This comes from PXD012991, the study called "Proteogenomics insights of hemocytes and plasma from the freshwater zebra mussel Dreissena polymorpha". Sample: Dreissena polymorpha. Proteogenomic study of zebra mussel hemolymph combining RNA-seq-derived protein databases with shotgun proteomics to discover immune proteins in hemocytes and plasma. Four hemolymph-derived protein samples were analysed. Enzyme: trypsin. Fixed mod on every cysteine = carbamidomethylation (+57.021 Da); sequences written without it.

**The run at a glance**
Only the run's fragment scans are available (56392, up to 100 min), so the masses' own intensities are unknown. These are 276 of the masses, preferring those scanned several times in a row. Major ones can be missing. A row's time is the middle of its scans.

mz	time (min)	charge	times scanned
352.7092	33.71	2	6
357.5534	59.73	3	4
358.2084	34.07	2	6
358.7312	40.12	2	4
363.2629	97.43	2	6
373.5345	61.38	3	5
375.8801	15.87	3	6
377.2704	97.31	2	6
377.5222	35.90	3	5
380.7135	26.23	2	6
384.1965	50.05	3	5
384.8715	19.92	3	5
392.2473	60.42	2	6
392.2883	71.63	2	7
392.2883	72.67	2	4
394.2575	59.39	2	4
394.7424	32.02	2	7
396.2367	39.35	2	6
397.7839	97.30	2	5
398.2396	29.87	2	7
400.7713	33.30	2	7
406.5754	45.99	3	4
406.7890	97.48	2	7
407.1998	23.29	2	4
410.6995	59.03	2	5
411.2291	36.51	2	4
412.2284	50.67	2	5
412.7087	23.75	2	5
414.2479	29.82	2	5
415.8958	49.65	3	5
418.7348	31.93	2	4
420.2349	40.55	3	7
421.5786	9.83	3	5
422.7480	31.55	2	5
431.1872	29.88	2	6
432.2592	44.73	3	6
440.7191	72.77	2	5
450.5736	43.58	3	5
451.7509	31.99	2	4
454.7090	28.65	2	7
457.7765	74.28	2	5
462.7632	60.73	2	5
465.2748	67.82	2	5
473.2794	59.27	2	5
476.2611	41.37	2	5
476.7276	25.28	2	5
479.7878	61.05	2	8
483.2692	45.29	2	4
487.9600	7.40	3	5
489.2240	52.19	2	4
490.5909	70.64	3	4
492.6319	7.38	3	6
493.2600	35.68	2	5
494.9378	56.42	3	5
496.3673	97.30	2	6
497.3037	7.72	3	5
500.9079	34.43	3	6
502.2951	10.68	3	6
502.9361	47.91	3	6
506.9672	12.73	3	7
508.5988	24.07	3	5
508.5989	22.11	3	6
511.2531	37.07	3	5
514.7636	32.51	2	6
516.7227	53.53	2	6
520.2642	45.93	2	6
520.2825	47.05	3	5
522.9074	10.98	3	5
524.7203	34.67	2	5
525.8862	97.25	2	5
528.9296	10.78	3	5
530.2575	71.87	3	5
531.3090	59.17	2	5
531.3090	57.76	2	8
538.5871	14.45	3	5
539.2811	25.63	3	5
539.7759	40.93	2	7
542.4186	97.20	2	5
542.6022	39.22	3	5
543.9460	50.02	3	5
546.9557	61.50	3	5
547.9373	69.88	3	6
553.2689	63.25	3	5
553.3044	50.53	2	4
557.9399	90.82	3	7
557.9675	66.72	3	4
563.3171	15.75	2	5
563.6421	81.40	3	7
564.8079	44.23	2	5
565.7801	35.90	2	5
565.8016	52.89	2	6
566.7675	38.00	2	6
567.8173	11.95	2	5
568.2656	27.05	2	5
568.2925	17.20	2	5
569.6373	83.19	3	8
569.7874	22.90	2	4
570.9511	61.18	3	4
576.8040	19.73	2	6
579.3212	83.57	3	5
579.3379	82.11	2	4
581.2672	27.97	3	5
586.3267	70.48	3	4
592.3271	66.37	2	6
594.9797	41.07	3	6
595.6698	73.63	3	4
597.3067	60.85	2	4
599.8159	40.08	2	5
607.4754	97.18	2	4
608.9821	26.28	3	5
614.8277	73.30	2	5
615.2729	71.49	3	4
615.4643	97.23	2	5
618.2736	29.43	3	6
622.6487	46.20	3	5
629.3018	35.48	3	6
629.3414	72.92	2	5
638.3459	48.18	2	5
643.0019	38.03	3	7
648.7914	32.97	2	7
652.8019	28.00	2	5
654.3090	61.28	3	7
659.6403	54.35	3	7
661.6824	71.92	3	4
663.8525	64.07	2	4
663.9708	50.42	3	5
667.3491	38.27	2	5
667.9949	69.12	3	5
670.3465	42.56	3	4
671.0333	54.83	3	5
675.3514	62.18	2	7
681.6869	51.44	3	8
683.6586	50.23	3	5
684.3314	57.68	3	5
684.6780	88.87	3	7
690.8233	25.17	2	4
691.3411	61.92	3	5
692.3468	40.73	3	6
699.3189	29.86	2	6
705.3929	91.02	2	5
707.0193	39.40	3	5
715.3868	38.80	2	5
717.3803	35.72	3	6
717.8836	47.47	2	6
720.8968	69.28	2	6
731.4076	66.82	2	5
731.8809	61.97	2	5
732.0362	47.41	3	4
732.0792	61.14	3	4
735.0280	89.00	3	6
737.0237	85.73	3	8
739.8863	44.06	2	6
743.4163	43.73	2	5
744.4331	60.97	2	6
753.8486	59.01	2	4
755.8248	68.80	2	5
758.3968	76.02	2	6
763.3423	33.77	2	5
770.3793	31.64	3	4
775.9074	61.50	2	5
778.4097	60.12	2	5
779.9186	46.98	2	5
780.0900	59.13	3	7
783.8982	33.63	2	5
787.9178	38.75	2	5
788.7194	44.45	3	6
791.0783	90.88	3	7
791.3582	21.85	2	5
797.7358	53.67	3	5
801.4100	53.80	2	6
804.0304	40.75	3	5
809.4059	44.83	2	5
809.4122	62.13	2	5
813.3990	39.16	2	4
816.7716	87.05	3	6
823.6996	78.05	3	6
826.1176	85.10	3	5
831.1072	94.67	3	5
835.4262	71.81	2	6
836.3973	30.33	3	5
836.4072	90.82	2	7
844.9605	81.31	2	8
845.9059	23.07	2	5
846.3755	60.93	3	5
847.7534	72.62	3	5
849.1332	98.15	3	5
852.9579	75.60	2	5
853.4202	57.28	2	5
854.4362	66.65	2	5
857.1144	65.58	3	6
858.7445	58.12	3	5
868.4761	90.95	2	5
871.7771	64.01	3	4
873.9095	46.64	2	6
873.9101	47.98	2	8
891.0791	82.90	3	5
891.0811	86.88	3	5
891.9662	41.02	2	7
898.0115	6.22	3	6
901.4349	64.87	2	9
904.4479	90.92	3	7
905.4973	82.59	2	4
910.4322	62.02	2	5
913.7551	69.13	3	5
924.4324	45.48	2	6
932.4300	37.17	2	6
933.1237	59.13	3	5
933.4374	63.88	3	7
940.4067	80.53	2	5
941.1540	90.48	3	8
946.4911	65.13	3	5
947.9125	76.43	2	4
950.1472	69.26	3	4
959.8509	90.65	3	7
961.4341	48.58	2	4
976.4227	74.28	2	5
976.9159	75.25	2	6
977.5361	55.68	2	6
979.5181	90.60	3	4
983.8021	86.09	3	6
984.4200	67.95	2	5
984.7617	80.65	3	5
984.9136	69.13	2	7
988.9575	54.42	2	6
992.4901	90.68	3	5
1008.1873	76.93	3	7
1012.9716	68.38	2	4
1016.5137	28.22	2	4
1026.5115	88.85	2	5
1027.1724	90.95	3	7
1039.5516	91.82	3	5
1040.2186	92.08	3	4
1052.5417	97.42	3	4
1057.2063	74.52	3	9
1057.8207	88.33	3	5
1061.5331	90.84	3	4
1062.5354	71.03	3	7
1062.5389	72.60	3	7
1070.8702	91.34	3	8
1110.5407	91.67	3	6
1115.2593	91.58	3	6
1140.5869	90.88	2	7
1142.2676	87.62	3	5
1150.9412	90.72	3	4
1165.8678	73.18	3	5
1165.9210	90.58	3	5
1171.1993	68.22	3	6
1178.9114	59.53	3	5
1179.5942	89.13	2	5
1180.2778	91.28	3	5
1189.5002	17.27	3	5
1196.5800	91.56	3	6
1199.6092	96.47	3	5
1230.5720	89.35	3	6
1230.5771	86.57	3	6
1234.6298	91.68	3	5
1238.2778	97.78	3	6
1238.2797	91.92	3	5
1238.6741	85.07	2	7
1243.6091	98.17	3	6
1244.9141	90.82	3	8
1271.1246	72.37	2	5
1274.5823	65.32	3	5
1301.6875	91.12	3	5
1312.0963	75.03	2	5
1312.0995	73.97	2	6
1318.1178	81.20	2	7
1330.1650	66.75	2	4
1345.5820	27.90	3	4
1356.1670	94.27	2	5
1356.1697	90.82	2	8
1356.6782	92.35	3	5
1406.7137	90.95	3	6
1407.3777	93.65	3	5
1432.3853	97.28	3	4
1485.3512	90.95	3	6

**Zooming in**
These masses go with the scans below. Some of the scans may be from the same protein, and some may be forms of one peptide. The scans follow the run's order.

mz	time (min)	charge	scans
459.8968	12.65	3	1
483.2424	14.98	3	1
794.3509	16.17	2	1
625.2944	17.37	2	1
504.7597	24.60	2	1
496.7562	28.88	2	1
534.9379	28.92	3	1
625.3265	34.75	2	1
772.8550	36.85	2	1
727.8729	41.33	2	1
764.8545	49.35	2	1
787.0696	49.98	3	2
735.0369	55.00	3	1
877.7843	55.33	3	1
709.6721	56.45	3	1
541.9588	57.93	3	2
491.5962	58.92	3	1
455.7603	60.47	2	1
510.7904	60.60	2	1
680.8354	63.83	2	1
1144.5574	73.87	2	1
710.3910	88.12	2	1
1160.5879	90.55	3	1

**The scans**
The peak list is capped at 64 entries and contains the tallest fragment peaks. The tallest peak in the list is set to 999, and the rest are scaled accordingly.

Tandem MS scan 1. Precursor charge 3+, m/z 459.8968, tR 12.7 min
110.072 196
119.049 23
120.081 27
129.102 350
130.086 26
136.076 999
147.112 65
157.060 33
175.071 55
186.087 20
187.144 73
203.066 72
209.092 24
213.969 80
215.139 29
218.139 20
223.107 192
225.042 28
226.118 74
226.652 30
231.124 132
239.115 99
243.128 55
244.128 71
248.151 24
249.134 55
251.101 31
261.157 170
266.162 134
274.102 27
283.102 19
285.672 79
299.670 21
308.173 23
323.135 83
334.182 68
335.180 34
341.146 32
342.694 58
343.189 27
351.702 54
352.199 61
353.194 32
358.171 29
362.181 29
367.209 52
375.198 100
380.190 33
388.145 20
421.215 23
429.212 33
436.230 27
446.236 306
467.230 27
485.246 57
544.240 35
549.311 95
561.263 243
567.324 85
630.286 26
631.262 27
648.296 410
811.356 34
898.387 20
Interpretation: KHTLSYSDANNK
How sure: 0.99
Other contenders: none
Peaks accounted for:
m/z 147.112: y1
m/z 261.157: y2
m/z 375.198: y3
m/z 446.236: y4
m/z 561.263: y5
m/z 648.296: y6
m/z 811.356: y7
m/z 898.387: y8
m/z 266.162: b2
m/z 367.209: b3
m/z 567.324: b5
m/z 129.102: y1-H2O
m/z 130.086: y1-NH3
m/z 244.128: y2-NH3
m/z 358.171: y3-NH3
m/z 429.212: y4-NH3
m/z 544.240: y5-NH3
m/z 630.286: y6-H2O
m/z 631.262: y6-NH3
m/z 248.151: b2-H2O
m/z 249.134: b2-NH3
m/z 549.311: b5-H2O
m/z 175.071: int SD-CO
m/z 186.087: int AN
m/z 187.144: int TL-CO
m/z 203.066: int SD
m/z 215.139: int TL
m/z 223.107: int SY-CO
m/z 239.115: int HT
m/z 251.101: int SY
m/z 274.102: int SDA
m/z 352.199: int HTL
m/z 388.145: int SDAN
m/z 110.072: imm(H)
m/z 136.076: imm(Y)

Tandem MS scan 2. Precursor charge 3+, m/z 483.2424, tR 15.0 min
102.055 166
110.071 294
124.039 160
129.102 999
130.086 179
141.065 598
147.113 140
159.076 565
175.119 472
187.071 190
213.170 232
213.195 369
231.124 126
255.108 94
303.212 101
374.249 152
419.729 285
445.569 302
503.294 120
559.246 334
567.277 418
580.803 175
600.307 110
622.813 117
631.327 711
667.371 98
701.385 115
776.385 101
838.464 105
Interpretation: GETDRLGTDEARK
How sure: 0.99
Other contenders: none
Peaks accounted for:
m/z 147.113: y1
m/z 303.212: y2
m/z 374.249: y3
m/z 503.294: y4
m/z 776.385: y7
m/z 580.803: y10^2+
m/z 631.327: y11^2+
m/z 187.071: b2
m/z 559.246: b5
m/z 129.102: y1-H2O
m/z 130.086: y1-NH3
m/z 600.307: y5-H2O
m/z 622.813: y11-NH3^2+
m/z 159.076: a2
m/z 102.055: imm(E)

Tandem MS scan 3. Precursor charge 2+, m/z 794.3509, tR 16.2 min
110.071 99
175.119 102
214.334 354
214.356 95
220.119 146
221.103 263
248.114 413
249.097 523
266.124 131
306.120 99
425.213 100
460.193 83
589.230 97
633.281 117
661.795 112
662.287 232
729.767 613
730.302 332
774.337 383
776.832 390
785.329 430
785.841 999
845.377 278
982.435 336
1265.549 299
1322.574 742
Interpretation: QHGPGEHAGYEYSR
How sure: 0.99
Other contenders: none
Peaks accounted for:
m/z 175.119: y1
m/z 425.213: y3
m/z 774.337: y6
m/z 845.377: y7
m/z 982.435: y8
m/z 1265.549: y11
m/z 633.281: y11^2+
m/z 1322.574: y12
m/z 661.795: y12^2+
m/z 266.124: b2
m/z 248.114: b2-H2O
m/z 249.097: b2-NH3
m/z 306.120: b3-NH3
m/z 460.193: b5-NH3
m/z 589.230: b6-NH3
m/z 785.841: p-NH3^2+
m/z 110.071: imm(H)

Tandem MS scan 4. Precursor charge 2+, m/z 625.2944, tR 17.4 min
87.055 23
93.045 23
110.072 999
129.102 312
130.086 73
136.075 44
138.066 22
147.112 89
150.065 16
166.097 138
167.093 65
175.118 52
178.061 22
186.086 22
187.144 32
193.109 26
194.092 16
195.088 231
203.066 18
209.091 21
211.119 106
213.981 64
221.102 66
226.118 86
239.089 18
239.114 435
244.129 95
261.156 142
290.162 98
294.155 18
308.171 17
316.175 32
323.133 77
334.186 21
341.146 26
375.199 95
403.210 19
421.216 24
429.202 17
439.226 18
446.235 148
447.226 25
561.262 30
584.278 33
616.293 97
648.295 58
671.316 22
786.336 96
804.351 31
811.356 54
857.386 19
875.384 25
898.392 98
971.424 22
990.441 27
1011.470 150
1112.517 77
Against scan 1, the neutral mass is about 128.09 Da lighter. Recurring here: that scan's y1, y2, y3, y4, y5, y6, y7 and y8. Moved by the same mass: scan 1's b3 to 239.114 (b2 here), b5 to 439.226 (b4 here).
Interpretation: HTLSYSDANNK
How sure: 0.99
Other contenders: none
Peaks accounted for:
m/z 147.112: y1
m/z 261.156: y2
m/z 375.199: y3
m/z 446.235: y4
m/z 561.262: y5
m/z 648.295: y6
m/z 811.356: y7
m/z 898.392: y8
m/z 1011.470: y9
m/z 1112.517: y10
m/z 239.114: b2
m/z 439.226: b4
m/z 804.351: b7
m/z 875.384: b8
m/z 129.102: y1-H2O
m/z 130.086: y1-NH3
m/z 244.129: y2-NH3
m/z 429.202: y4-NH3
m/z 221.102: b2-H2O
m/z 334.186: b3-H2O
m/z 421.216: b4-H2O
m/z 584.278: b5-H2O
m/z 671.316: b6-H2O
m/z 786.336: b7-H2O
m/z 857.386: b8-H2O
m/z 971.424: b9-H2O
m/z 211.119: a2
m/z 616.293: p-H2O^2+
m/z 186.086: int AN
m/z 203.066: int SD
m/z 87.055: imm(N)
m/z 110.072: imm(H)
m/z 136.075: imm(Y)

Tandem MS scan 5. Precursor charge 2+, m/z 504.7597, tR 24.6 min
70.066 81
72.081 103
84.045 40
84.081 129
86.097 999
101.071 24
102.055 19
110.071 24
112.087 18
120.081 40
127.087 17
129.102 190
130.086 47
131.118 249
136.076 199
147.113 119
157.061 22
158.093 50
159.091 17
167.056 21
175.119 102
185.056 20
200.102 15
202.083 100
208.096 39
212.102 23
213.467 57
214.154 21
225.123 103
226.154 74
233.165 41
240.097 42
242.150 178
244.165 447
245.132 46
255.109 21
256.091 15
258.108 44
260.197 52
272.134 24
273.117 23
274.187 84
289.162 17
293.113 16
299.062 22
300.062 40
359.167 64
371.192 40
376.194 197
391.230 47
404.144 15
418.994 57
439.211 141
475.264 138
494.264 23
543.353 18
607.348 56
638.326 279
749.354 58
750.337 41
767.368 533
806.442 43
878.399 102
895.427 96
Interpretation: IQEYVSNR
How sure: 0.99
Other contenders: none
Peaks accounted for:
m/z 175.119: y1
m/z 289.162: y2
m/z 376.194: y3
m/z 475.264: y4
m/z 638.326: y5
m/z 767.368: y6
m/z 895.427: y7
m/z 242.150: b2
m/z 371.192: b3
m/z 158.093: y1-NH3
m/z 272.134: y2-NH3
m/z 359.167: y3-NH3
m/z 749.354: y6-H2O
m/z 750.337: y6-NH3
m/z 878.399: y7-NH3
m/z 439.211: y7-H2O^2+
m/z 225.123: b2-NH3
m/z 214.154: a2
m/z 240.097: int QE-H2O
m/z 258.108: int QE
m/z 293.113: int EY
m/z 72.081: imm(V)
m/z 84.045: imm(E-H2O)
m/z 86.097: imm(L/I)
m/z 101.071: imm(Q)
m/z 102.055: imm(E)
m/z 112.087: imm(R-NH3)
m/z 136.076: imm(Y)
Likely co-fragmented peptide: SNAQIM[Oxidation]SIK/2 at m/z 504.26, with y1 147.113, b2 202.083, y2 260.197, b3 273.117, y4 494.264, y5 607.348, y7 806.442

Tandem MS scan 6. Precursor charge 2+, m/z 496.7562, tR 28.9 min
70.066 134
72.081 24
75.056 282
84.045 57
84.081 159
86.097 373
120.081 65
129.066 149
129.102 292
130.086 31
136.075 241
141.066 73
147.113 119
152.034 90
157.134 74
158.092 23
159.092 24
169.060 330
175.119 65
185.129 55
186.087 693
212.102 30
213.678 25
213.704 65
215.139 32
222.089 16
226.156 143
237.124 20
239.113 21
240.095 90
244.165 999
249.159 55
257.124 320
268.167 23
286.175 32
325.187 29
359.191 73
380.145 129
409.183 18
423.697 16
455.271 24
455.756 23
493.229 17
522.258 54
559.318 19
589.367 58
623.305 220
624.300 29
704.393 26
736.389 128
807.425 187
Interpretation: GQAITYDPK
How sure: 0.99
Other contenders: none
Peaks accounted for:
m/z 147.113: y1
m/z 244.165: y2
m/z 359.191: y3
m/z 522.258: y4
m/z 623.305: y5
m/z 736.389: y6
m/z 807.425: y7
m/z 186.087: b2
m/z 257.124: b3
m/z 129.102: y1-H2O
m/z 130.086: y1-NH3
m/z 226.156: y2-H2O
m/z 169.060: b2-NH3
m/z 239.113: b3-H2O
m/z 240.095: b3-NH3
m/z 158.092: a2
m/z 157.134: int AI-CO
m/z 185.129: int AI
m/z 215.139: int IT
m/z 268.167: int AIT-H2O
m/z 286.175: int AIT
m/z 380.145: int TYD
m/z 493.229: int ITYD
m/z 70.066: imm(P)
m/z 84.045: imm(Q-NH3)
m/z 84.081: imm(K-NH3)
m/z 86.097: imm(L/I)
m/z 136.075: imm(Y)

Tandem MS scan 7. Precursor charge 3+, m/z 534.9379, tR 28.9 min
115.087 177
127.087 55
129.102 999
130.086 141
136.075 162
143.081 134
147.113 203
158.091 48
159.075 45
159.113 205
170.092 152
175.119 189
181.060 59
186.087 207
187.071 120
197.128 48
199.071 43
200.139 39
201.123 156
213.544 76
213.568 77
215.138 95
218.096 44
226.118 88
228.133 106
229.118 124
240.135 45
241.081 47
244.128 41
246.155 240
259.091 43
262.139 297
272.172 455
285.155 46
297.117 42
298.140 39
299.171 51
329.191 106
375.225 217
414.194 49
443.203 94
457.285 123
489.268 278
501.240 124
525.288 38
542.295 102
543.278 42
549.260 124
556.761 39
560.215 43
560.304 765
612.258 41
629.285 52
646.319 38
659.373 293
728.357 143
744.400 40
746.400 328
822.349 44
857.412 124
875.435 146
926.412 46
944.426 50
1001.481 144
Interpretation: VKENAGEESVANLDK
How sure: 0.98
Other contenders: none
Peaks accounted for:
m/z 147.113: y1
m/z 262.139: y2
m/z 375.225: y3
m/z 489.268: y4
m/z 560.304: y5
m/z 659.373: y6
m/z 746.400: y7
m/z 875.435: y8
m/z 542.295: b5
m/z 728.357: b7
m/z 857.412: b8
m/z 944.426: b9
m/z 129.102: y1-H2O
m/z 130.086: y1-NH3
m/z 244.128: y2-H2O
m/z 543.278: y5-NH3
m/z 926.412: b9-H2O
m/z 549.260: b11-NH3^2+
m/z 285.155: int VAN
m/z 299.171: int ANL

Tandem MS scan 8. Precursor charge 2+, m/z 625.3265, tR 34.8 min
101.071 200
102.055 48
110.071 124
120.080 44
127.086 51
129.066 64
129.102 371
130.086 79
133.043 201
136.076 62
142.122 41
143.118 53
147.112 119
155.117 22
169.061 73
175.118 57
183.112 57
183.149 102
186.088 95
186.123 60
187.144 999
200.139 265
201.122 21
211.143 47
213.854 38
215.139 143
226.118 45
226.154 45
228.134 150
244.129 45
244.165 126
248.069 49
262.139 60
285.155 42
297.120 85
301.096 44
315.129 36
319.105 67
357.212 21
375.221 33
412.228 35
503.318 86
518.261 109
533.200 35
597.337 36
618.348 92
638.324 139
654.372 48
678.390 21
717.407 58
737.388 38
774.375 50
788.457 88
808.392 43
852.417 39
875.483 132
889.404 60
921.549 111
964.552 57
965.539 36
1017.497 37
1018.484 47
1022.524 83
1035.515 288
Interpretation: TICSAVDKLDK
How sure: 0.99
Other contenders: none
Peaks accounted for:
m/z 147.112: y1
m/z 262.139: y2
m/z 375.221: y3
m/z 503.318: y4
m/z 618.348: y5
m/z 717.407: y6
m/z 788.457: y7
m/z 875.483: y8
m/z 1035.515: y9
m/z 518.261: y9^2+
m/z 215.139: b2
m/z 129.102: y1-H2O
m/z 130.086: y1-NH3
m/z 244.129: y2-H2O
m/z 357.212: y3-H2O
m/z 1017.497: y9-H2O
m/z 1018.484: y9-NH3
m/z 187.144: a2
m/z 248.069: int CS
m/z 301.096: int CSA-H2O
m/z 319.105: int CSA
m/z 133.043: imm(C(cam))

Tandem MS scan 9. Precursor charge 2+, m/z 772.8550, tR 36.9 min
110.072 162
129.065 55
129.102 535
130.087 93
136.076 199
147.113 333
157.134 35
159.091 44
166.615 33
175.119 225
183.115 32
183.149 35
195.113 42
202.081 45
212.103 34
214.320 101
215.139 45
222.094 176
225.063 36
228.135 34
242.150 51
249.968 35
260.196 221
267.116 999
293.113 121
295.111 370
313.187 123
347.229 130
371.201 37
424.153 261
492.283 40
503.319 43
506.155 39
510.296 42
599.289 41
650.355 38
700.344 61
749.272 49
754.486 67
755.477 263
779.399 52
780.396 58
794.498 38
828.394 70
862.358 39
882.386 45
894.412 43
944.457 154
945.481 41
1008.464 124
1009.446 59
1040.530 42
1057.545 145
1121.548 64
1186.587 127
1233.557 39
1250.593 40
Interpretation: MYELNDEM[Oxidation]KDIK
How sure: 0.99
Other contenders: none
Peaks accounted for:
m/z 147.113: y1
m/z 260.196: y2
m/z 503.319: y4
m/z 650.355: y5
m/z 779.399: y6
m/z 1008.464: y8
m/z 1121.548: y9
m/z 1250.593: y10
m/z 295.111: b2
m/z 424.153: b3
m/z 129.102: y1-H2O
m/z 130.087: y1-NH3
m/z 1057.545: y9-CH4SO
m/z 1186.587: y10-CH4SO
m/z 1233.557: y10-NH3
m/z 749.272: b6-NH3
m/z 267.116: a2
m/z 228.135: int LN
m/z 293.113: int YE
m/z 506.155: int NDEM[Oxidation]
m/z 136.076: imm(Y)

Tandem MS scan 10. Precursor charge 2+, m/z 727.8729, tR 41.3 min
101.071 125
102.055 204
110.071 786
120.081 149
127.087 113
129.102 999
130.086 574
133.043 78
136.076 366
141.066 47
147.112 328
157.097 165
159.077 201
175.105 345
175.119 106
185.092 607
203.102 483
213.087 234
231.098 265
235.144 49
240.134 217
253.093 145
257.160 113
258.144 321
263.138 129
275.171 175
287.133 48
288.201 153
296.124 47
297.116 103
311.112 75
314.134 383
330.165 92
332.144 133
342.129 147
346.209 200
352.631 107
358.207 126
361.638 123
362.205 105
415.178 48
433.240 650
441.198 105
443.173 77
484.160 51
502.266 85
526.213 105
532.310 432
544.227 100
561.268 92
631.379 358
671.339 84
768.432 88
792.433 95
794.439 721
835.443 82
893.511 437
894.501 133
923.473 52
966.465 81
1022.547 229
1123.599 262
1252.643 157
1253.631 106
Interpretation: TTETEVYVVSAQK
How sure: 0.99
Other contenders: none
Peaks accounted for:
m/z 147.112: y1
m/z 275.171: y2
m/z 346.209: y3
m/z 433.240: y4
m/z 532.310: y5
m/z 631.379: y6
m/z 794.439: y7
m/z 893.511: y8
m/z 1022.547: y9
m/z 1123.599: y10
m/z 1252.643: y11
m/z 203.102: b2
m/z 332.144: b3
m/z 129.102: y1-H2O
m/z 130.086: y1-NH3
m/z 257.160: y2-H2O
m/z 258.144: y2-NH3
m/z 185.092: b2-H2O
m/z 314.134: b3-H2O
m/z 415.178: b4-H2O
m/z 544.227: b5-H2O
m/z 175.105: a2
m/z 141.066: int SA-H2O
m/z 159.077: int SA
m/z 213.087: int TE-H2O
m/z 231.098: int TE
m/z 235.144: int VY-CO
m/z 263.138: int VY
m/z 287.133: int SAQ
m/z 330.165: int TEV
m/z 362.205: int VYV
m/z 101.071: imm(Q)
m/z 102.055: imm(E)
m/z 136.076: imm(Y)

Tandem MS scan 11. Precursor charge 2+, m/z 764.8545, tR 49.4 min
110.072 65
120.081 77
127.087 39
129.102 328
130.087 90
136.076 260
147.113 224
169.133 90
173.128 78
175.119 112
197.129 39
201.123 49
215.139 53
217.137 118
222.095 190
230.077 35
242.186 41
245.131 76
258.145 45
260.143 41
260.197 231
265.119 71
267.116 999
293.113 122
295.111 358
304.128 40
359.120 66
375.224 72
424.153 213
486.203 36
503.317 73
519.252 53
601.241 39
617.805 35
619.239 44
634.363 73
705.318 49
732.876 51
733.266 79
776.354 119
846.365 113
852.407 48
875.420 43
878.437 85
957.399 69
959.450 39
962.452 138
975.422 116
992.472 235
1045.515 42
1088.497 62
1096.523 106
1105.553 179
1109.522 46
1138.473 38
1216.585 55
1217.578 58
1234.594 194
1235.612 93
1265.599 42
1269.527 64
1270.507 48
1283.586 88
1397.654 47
Relative to scan 9, the neutral mass is about 16.00 Da lighter. Shared peaks include scan 9's b2, b3, y1, y2 and y4. Shifted by that mass: scan 9's y5 to 634.363, y8 to 992.472, y9 to 1105.553, y10 to 1234.594.
Interpretation: MYELNDEMKDIK
How sure: 0.99
Other contenders: none
Peaks accounted for:
m/z 147.113: y1
m/z 260.197: y2
m/z 375.224: y3
m/z 503.317: y4
m/z 634.363: y5
m/z 878.437: y7
m/z 992.472: y8
m/z 1105.553: y9
m/z 1234.594: y10
m/z 617.805: y10^2+
m/z 1397.654: y11
m/z 295.111: b2
m/z 424.153: b3
m/z 1269.527: b10
m/z 129.102: y1-H2O
m/z 130.087: y1-NH3
m/z 242.186: y2-H2O
m/z 1216.585: y10-H2O
m/z 1217.578: y10-NH3
m/z 267.116: a2
m/z 230.077: int ND
m/z 260.143: int MK
m/z 265.119: int YE-CO
m/z 293.113: int YE
m/z 359.120: int NDE
m/z 136.076: imm(Y)
Likely co-fragmented peptide: IMSSFSVAADQSER/2 at m/z 764.36, with y1 175.119, b2 245.131, y4 519.252, y6 705.318, y7 776.354, y8 875.420, y9 962.452, y10 1109.522, y12 1283.586

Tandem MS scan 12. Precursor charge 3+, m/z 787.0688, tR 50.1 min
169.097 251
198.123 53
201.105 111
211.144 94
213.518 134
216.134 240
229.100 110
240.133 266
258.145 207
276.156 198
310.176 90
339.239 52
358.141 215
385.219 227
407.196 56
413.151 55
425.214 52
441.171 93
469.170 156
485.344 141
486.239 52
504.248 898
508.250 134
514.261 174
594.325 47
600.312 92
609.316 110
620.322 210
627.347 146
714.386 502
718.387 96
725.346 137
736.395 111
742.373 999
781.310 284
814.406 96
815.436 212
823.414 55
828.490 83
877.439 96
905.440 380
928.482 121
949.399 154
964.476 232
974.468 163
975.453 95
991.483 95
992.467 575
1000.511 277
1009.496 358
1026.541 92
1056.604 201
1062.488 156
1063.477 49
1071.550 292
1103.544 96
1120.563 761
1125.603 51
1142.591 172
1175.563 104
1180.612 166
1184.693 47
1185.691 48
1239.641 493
Interpretation: RLDEIDYSKPAAGQTPLPMEK
How sure: 0.99
Other contenders: none
Peaks accounted for:
m/z 276.156: y2
m/z 407.196: y3
m/z 504.248: y4
m/z 714.386: y6
m/z 815.436: y7
m/z 1000.511: y9
m/z 1071.550: y10
m/z 1142.591: y11
m/z 1239.641: y12
m/z 620.322: y12^2+
m/z 385.219: b3
m/z 514.261: b4
m/z 627.347: b5
m/z 742.373: b6
m/z 905.440: b7
m/z 992.467: b8
m/z 1120.563: b9
m/z 609.316: b10^2+
m/z 823.414: b15^2+
m/z 928.482: b17^2+
m/z 258.145: y2-H2O
m/z 486.239: y4-H2O
m/z 600.312: y5-NH3
m/z 725.346: b6-NH3
m/z 1103.544: b9-NH3
m/z 814.406: b15-H2O^2+
m/z 877.439: a7
m/z 964.476: a8
m/z 169.097: int PA
m/z 198.123: int SK-H2O
m/z 201.105: int PM-CO
m/z 211.144: int PL
m/z 216.134: int SK
m/z 229.100: int PM
m/z 240.133: int PAA
m/z 358.141: int PME
m/z 425.214: int PAAGQ

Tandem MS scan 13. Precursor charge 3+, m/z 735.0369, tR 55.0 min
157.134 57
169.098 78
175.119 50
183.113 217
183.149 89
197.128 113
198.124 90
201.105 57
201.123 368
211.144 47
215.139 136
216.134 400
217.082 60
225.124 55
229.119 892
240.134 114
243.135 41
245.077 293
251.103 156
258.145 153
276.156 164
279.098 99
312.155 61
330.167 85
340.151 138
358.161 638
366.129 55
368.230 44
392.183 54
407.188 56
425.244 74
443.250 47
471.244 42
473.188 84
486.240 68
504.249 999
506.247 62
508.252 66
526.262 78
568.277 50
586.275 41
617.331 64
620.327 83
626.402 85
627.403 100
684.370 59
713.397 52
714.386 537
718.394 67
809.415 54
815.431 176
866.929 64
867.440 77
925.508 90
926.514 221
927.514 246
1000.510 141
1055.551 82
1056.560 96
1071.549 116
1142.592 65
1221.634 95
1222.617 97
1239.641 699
Against scan 12, this peptide measures about 156.10 Da lighter. The peaks in common include scan 12's y4, y6, y7, y9, y10, y11, y12 and y12^2+. Moved by the same mass: scan 12's b3 to 229.119 (b2 here), b4 to 358.161 (b3 here), b5 to 471.244 (b4 here), b6 to 586.275 (b5 here).
Interpretation: LDEIDYSKPAAGQTPLPMEK
How sure: 0.99
Other contenders: none
Peaks accounted for:
m/z 276.156: y2
m/z 407.188: y3
m/z 504.249: y4
m/z 617.331: y5
m/z 714.386: y6
m/z 815.431: y7
m/z 1000.510: y9
m/z 1071.549: y10
m/z 1142.592: y11
m/z 1239.641: y12
m/z 620.327: y12^2+
m/z 684.370: y13^2+
m/z 809.415: y15^2+
m/z 866.929: y16^2+
m/z 229.119: b2
m/z 358.161: b3
m/z 471.244: b4
m/z 586.275: b5
m/z 258.145: y2-H2O
m/z 486.240: y4-H2O
m/z 1221.634: y12-H2O
m/z 1222.617: y12-NH3
m/z 340.151: b3-H2O
m/z 201.123: a2
m/z 330.167: a3
m/z 443.250: a4
m/z 169.098: int PA
m/z 183.149: int PL-CO
m/z 198.124: int SK-H2O
m/z 211.144: int PL
m/z 215.139: int EI-CO
m/z 216.134: int SK
m/z 217.082: int DE-CO
m/z 225.124: int EI-H2O
m/z 240.134: int PAA
m/z 243.135: int EI
m/z 245.077: int DE
m/z 251.103: int YS
m/z 279.098: int DY
m/z 366.129: int DYS
m/z 368.230: int KPAA
m/z 392.183: int IDY
m/z 473.188: int DEID
m/z 526.262: int PAAGQT
m/z 568.277: int PLPME

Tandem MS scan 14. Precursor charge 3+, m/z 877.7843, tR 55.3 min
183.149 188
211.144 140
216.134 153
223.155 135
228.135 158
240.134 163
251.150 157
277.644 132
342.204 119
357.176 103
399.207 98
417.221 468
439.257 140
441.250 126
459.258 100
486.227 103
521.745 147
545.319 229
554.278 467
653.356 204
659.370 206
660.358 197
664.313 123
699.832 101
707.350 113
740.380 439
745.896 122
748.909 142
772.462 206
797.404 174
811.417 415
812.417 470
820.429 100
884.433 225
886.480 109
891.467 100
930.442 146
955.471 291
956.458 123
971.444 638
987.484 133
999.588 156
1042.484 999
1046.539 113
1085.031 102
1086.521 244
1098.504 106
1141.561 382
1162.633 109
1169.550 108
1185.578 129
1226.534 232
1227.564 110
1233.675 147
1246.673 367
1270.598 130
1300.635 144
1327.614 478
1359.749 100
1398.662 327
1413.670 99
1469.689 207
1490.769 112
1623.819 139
Interpretation: SKKDTVIGGLYAAGEVACASVHGANR
How sure: 0.99
Other contenders: none
Peaks accounted for:
m/z 417.221: y4
m/z 554.278: y5
m/z 277.644: y5^2+
m/z 653.356: y6
m/z 740.380: y7
m/z 811.417: y8
m/z 971.444: y9
m/z 486.227: y9^2+
m/z 1042.484: y10
m/z 521.745: y10^2+
m/z 1141.561: y11
m/z 1270.598: y12
m/z 1327.614: y13
m/z 664.313: y13^2+
m/z 1398.662: y14
m/z 699.832: y14^2+
m/z 1469.689: y15
m/z 930.442: y19^2+
m/z 216.134: b2
m/z 459.258: b4
m/z 659.370: b6
m/z 772.462: b7
m/z 999.588: b10
m/z 1162.633: b11
m/z 1233.675: b12
m/z 1490.769: b15
m/z 745.896: b15^2+
m/z 399.207: y4-H2O
m/z 441.250: b4-H2O
m/z 228.135: int IGG
m/z 357.176: int AGEV

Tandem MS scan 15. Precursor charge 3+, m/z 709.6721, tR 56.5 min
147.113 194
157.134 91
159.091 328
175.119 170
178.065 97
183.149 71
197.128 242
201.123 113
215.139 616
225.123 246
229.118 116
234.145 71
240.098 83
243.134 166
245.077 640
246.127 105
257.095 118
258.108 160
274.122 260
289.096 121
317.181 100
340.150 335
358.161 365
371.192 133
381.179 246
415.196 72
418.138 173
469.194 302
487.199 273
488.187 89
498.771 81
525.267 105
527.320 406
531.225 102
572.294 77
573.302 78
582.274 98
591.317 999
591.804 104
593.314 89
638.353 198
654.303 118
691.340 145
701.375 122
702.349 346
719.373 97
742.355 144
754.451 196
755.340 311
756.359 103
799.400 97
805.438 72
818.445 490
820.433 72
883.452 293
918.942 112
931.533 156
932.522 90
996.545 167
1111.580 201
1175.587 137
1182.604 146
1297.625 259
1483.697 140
Interpretation: LCQELWDADIKTEQSYK
How sure: 0.99
Other contenders: none
Peaks accounted for:
m/z 147.113: y1
m/z 525.267: y4
m/z 654.303: y5
m/z 883.452: y7
m/z 996.545: y8
m/z 498.771: y8^2+
m/z 1182.604: y10
m/z 591.804: y10^2+
m/z 1297.625: y11
m/z 1483.697: y12
m/z 742.355: y12^2+
m/z 274.122: b2
m/z 531.225: b4
m/z 918.942: y15-NH3^2+
m/z 246.127: a2
m/z 371.192: int QEL
m/z 415.196: int LWD
m/z 418.138: int CQE
m/z 159.091: imm(W)

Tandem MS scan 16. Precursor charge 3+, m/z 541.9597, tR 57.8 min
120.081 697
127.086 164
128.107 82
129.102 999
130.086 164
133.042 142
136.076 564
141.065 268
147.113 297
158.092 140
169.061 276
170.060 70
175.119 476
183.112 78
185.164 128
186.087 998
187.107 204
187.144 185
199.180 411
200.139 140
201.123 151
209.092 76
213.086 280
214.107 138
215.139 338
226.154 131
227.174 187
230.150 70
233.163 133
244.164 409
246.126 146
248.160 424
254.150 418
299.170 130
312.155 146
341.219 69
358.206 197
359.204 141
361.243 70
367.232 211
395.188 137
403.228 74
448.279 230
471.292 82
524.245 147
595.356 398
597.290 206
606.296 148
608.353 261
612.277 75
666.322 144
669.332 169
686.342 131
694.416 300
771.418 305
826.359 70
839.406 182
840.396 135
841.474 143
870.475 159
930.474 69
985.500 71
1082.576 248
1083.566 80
Interpretation: VKTQGDGPFVFSITK
How sure: 0.90
Other contenders: none
Peaks accounted for:
m/z 147.113: y1
m/z 248.160: y2
m/z 361.243: y3
m/z 448.279: y4
m/z 595.356: y5
m/z 694.416: y6
m/z 841.474: y7
m/z 686.342: b7
m/z 930.474: b9
m/z 129.102: y1-H2O
m/z 130.086: y1-NH3
m/z 230.150: y2-H2O
m/z 669.332: b7-NH3
m/z 120.081: imm(F)
Likely co-fragmented peptide: ANLLEPDVYHLNPK/3 at m/z 541.62, with b2 186.087, y2 244.164, b3 299.170, y3 358.206, y4 471.292, y5 608.353, y6 771.418

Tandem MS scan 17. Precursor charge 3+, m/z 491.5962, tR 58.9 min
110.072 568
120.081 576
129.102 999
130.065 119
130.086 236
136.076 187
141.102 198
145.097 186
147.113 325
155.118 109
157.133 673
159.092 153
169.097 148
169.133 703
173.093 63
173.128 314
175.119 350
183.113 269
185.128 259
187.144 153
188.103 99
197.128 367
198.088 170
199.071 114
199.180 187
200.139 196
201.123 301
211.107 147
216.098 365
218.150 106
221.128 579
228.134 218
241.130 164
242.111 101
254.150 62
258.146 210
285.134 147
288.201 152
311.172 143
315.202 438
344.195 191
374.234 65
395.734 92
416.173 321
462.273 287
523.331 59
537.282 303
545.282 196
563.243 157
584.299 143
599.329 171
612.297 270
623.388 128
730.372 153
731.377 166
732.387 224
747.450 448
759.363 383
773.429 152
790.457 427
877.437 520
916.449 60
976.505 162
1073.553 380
Interpretation: INTAPVFMHFPAK
How sure: 0.99
Other contenders: none
Peaks accounted for:
m/z 147.113: y1
m/z 218.150: y2
m/z 315.202: y3
m/z 462.273: y4
m/z 599.329: y5
m/z 730.372: y6
m/z 877.437: y7
m/z 976.505: y8
m/z 1073.553: y9
m/z 537.282: y9^2+
m/z 228.134: b2
m/z 129.102: y1-H2O
m/z 130.086: y1-NH3
m/z 201.123: y2-NH3
m/z 211.107: b2-NH3
m/z 311.172: b3-H2O
m/z 200.139: a2
m/z 344.195: int PVF
m/z 416.173: int FMH
m/z 563.243: int FMHF
m/z 612.297: int PVFMH
m/z 759.363: int PVFMHF
m/z 110.072: imm(H)
m/z 120.081: imm(F)

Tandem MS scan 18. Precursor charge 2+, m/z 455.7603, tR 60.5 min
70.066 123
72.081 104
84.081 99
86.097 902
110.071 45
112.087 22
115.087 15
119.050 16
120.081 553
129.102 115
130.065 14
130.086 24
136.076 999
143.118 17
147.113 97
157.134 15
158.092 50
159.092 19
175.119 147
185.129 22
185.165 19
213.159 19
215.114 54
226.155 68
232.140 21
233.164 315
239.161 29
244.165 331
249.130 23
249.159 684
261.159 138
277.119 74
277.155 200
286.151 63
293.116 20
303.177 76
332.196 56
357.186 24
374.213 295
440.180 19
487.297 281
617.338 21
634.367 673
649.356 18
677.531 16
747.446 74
Interpretation: YLFLAAGR
How sure: 0.99
Other contenders: none
Peaks accounted for:
m/z 175.119: y1
m/z 232.140: y2
m/z 303.177: y3
m/z 374.213: y4
m/z 487.297: y5
m/z 634.367: y6
m/z 747.446: y7
m/z 277.155: b2
m/z 158.092: y1-NH3
m/z 215.114: y2-NH3
m/z 286.151: y3-NH3
m/z 357.186: y4-NH3
m/z 617.338: y6-NH3
m/z 249.159: a2
m/z 157.134: int LA-CO
m/z 185.129: int LA
m/z 233.164: int LF-CO
m/z 261.159: int LF
m/z 332.196: int FLA
m/z 86.097: imm(L/I)
m/z 112.087: imm(R-NH3)
m/z 120.081: imm(F)
m/z 136.076: imm(Y)

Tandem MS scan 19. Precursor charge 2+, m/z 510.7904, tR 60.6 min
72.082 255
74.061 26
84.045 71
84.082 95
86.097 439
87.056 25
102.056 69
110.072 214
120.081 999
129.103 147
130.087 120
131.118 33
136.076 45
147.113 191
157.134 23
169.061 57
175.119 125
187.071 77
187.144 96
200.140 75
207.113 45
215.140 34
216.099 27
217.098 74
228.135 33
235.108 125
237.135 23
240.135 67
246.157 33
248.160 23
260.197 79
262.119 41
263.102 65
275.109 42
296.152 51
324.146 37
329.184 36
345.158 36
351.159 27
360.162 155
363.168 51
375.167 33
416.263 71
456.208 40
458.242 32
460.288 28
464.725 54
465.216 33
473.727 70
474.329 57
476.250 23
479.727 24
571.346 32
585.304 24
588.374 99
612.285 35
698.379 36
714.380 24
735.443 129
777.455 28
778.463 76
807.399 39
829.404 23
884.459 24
Interpretation: EGVFNTIIK
How sure: 0.99
Other contenders: none
Peaks accounted for:
m/z 147.113: y1
m/z 260.197: y2
m/z 474.329: y4
m/z 588.374: y5
m/z 735.443: y6
m/z 187.071: b2
m/z 129.103: y1-H2O
m/z 130.087: y1-NH3
m/z 571.346: y5-NH3
m/z 169.061: b2-H2O
m/z 102.056: a1
m/z 187.144: int TI-CO
m/z 215.140: int TI
m/z 216.099: int NT
m/z 262.119: int FN
m/z 329.184: int NTI
m/z 345.158: int FNT-H2O
m/z 363.168: int FNT
m/z 476.250: int FNTI
m/z 72.082: imm(V)
m/z 74.061: imm(T)
m/z 84.045: imm(E-H2O)
m/z 84.082: imm(K-NH3)
m/z 86.097: imm(L/I)
m/z 87.056: imm(N)
m/z 120.081: imm(F)

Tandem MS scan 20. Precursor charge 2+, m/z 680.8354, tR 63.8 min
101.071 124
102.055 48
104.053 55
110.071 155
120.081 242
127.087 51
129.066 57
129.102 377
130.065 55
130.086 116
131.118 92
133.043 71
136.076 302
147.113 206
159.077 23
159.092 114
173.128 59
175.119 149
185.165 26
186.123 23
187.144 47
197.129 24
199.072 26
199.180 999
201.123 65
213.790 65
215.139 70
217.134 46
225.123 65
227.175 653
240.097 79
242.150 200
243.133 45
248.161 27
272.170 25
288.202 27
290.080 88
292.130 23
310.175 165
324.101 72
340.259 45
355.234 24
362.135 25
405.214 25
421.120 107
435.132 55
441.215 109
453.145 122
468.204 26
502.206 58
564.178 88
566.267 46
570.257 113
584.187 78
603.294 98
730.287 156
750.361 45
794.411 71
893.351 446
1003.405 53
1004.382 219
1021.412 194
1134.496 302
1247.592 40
Interpretation: LLLQYCEMYK
How sure: 0.99
Other contenders: none
Peaks accounted for:
m/z 147.113: y1
m/z 310.175: y2
m/z 441.215: y3
m/z 570.257: y4
m/z 730.287: y5
m/z 893.351: y6
m/z 1021.412: y7
m/z 1134.496: y8
m/z 1247.592: y9
m/z 227.175: b2
m/z 340.259: b3
m/z 129.102: y1-H2O
m/z 130.086: y1-NH3
m/z 1003.405: y7-H2O
m/z 1004.382: y7-NH3
m/z 502.206: y7-H2O^2+
m/z 199.180: a2
m/z 242.150: int LQ
m/z 290.080: int CE
m/z 292.130: int QY
m/z 324.101: int YC
m/z 355.234: int LLQ
m/z 405.214: int LQY
m/z 421.120: int CEM
m/z 435.132: int YCE-H2O
m/z 453.145: int YCE
m/z 584.187: int YCEM
m/z 101.071: imm(Q)
m/z 102.055: imm(E)
m/z 104.053: imm(M)
m/z 133.043: imm(C(cam))
m/z 136.076: imm(Y)

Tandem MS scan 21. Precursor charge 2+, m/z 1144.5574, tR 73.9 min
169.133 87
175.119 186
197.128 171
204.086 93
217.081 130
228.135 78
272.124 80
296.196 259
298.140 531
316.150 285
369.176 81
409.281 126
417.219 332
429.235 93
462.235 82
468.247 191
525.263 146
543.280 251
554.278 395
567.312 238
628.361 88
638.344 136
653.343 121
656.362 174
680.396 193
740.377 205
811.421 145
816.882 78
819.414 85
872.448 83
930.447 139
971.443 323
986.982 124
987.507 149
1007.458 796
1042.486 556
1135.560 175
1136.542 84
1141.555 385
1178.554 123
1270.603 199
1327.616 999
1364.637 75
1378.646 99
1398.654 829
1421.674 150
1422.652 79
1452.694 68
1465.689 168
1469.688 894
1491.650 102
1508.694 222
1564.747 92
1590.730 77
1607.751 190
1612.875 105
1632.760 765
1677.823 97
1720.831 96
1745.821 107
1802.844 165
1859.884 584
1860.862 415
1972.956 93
Relative to scan 14, the neutral mass is about 343.23 Da lighter. Recurring here: that scan's y9, y10, y11, y12, y13, y14, y15 and y19^2+. Moved by the same mass: scan 14's b7 to 429.235 (b4 here), b10 to 656.362 (b7 here), b11 to 819.414 (b8 here).
Interpretation: DTVIGGLYAAGEVACASVHGANR
How sure: 0.99
Other contenders: none
Peaks accounted for:
m/z 175.119: y1
m/z 417.219: y4
m/z 554.278: y5
m/z 653.343: y6
m/z 740.377: y7
m/z 811.421: y8
m/z 971.443: y9
m/z 1042.486: y10
m/z 1141.555: y11
m/z 1270.603: y12
m/z 1327.616: y13
m/z 1398.654: y14
m/z 1469.688: y15
m/z 1632.760: y16
m/z 816.882: y16^2+
m/z 1745.821: y17
m/z 1802.844: y18
m/z 1859.884: y19
m/z 930.447: y19^2+
m/z 1972.956: y20
m/z 986.982: y20^2+
m/z 217.081: b2
m/z 316.150: b3
m/z 429.235: b4
m/z 543.280: b6
m/z 656.362: b7
m/z 819.414: b8
m/z 298.140: b3-H2O
m/z 468.247: b5-H2O
m/z 525.263: b6-H2O
m/z 638.344: b7-H2O
m/z 872.448: b9-H2O
m/z 1135.560: p-H2O^2+
m/z 228.135: int IGG

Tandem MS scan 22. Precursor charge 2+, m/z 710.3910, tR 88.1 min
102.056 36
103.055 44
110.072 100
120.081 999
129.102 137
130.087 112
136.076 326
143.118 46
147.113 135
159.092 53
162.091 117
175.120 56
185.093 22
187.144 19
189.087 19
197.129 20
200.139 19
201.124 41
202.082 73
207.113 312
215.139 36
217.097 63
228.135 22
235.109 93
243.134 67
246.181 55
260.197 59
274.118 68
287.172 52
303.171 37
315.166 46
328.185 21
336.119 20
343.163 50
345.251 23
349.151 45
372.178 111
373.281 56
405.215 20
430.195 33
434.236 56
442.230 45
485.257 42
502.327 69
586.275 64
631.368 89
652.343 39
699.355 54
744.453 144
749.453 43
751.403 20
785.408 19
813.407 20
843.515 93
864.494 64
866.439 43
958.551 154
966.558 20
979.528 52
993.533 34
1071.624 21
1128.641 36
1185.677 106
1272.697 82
Interpretation: FSGGLDVIEELLK
How sure: 0.99
Other contenders: none
Peaks accounted for:
m/z 147.113: y1
m/z 260.197: y2
m/z 373.281: y3
m/z 502.327: y4
m/z 631.368: y5
m/z 744.453: y6
m/z 843.515: y7
m/z 958.551: y8
m/z 1071.624: y9
m/z 1128.641: y10
m/z 1185.677: y11
m/z 1272.697: y12
m/z 235.109: b2
m/z 349.151: b4
m/z 129.102: y1-H2O
m/z 130.087: y1-NH3
m/z 217.097: b2-H2O
m/z 274.118: b3-H2O
m/z 207.113: a2
m/z 202.082: int SGG
m/z 215.139: int IE-CO
m/z 228.135: int GGL
m/z 243.134: int IE
m/z 315.166: int SGGL
m/z 328.185: int LDV
m/z 343.163: int GGLD
m/z 372.178: int IEE
m/z 485.257: int IEEL
m/z 102.056: imm(E)
m/z 120.081: imm(F)

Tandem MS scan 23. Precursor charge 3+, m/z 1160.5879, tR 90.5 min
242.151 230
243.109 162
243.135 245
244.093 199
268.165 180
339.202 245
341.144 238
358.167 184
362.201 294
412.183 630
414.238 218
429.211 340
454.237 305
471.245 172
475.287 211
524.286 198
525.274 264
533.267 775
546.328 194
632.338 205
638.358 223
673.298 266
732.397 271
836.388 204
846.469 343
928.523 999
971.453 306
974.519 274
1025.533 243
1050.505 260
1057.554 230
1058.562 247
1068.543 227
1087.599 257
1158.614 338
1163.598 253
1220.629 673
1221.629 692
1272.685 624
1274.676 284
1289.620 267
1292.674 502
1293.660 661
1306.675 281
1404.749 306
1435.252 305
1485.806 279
Interpretation: GMIWNSDLIEAMELQNLM[Oxidation]VNALQTIVSAEAR via the M+3 peak
How sure: 0.30
Other contenders: GMIWNSDLIEAM[Oxidation]ELQNLMVNALQTIVSAEAR via the M+3 peak, probability 0.15; GM[Oxidation]IWNSDLIEAMELQNLMVNALQTIVSAEAR via the M+3 peak, probability 0.15; none of these, probability 0.40
These differ only in where the modification sits.
Peaks accounted for (best match):
m/z 533.267: y5
m/z 632.338: y6
m/z 846.469: y8
m/z 974.519: y9
m/z 1087.599: y10
m/z 1272.685: y12
m/z 1058.562: y19^2+
m/z 358.167: y3-NH3
m/z 429.211: y4-NH3
m/z 471.245: int DLIE

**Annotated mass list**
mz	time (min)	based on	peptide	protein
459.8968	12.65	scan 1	KHTLSYSDANNK	succinate dehydrogenase (A0A9D4NM66)
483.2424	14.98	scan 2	GETDRLGTDEARK	Arpin (A0A9D4R299)
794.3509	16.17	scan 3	QHGPGEHAGYEYSR	cystathionine gamma-lyase (A0A9D4E7T7)
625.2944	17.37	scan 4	HTLSYSDANNK	succinate dehydrogenase (A0A9D4NM66)
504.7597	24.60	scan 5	IQEYVSNR	Glutathione S-transferase (A0A9D4S7Y8)
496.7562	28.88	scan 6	GQAITYDPK	succinate dehydrogenase (A0A9D4NM66)
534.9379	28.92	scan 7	VKENAGEESVANLDK	succinate dehydrogenase (A0A9D4NM66)
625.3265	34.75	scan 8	TICSAVDKLDK	histidine--tRNA ligase (A0A9D4K8E4)
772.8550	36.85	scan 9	MYELNDEM[Oxidation]KDIK	succinate dehydrogenase (A0A9D4NM66)
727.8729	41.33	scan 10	TTETEVYVVSAQK	histidine--tRNA ligase (A0A9D4K8E4)
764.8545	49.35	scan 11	MYELNDEMKDIK	succinate dehydrogenase (A0A9D4NM66)
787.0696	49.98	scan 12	RLDEIDYSKPAAGQTPLPMEK	succinate dehydrogenase (A0A9D4NM66)
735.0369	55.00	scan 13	LDEIDYSKPAAGQTPLPMEK	succinate dehydrogenase (A0A9D4NM66)
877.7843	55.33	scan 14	SKKDTVIGGLYAAGEVACASVHGANR	succinate dehydrogenase (A0A9D4NM66)
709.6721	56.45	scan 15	LCQELWDADIKTEQSYK	histidine--tRNA ligase (A0A9D4K8E4)
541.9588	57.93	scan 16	VKTQGDGPFVFSITK	Arpin (A0A9D4R299)
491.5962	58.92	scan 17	INTAPVFMHFPAK	Tumor suppressor candidate 3 (A0A9D4KPN3)
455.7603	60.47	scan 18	YLFLAAGR	Glutathione S-transferase (A0A9D4S7Y8)
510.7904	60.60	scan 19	EGVFNTIIK	histidine--tRNA ligase (A0A9D4K8E4)
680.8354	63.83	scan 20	LLLQYCEMYK	histidine--tRNA ligase (A0A9D4K8E4)
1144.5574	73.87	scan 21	DTVIGGLYAAGEVACASVHGANR	succinate dehydrogenase (A0A9D4NM66)
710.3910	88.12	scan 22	FSGGLDVIEELLK	histidine--tRNA ligase (A0A9D4K8E4)
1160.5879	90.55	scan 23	GMIWNSDLIEAMELQNLM[Oxidation]VNALQTIVSAEAR via the M+3 peak (only a guess)	succinate dehydrogenase (A0A9D4NM66), if the peptide is right

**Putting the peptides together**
- Scans 1, 4, 6, 7, 9, 11, 12, 13, 14 and 21: 9 peptides of succinate dehydrogenase (DPMN_021450, A0A9D4NM66). These scans cover residues 10-44, 77-91, 132-143, 193-213 and 217-228 of its 256 residues. Scan 23 may belong here too.
- Scans 2 and 16: 2 peptides of Arpin (DPMN_094803, A0A9D4R299). These scans cover residues 134-146 and 188-202 of its 249 residues.
- Scans 5 and 18: 2 peptides of Glutathione S-transferase (DPMN_017970, A0A9D4S7Y8). These scans cover residues 20-27 and 191-198 of its 203 residues.
- Scans 8, 10, 15, 19, 20 and 22: 6 peptides of histidine--tRNA ligase (DPMN_108081, A0A9D4K8E4). These scans cover residues 74-82, 233-243, 273-285, 304-313, 413-425 and 434-450 of its 515 residues.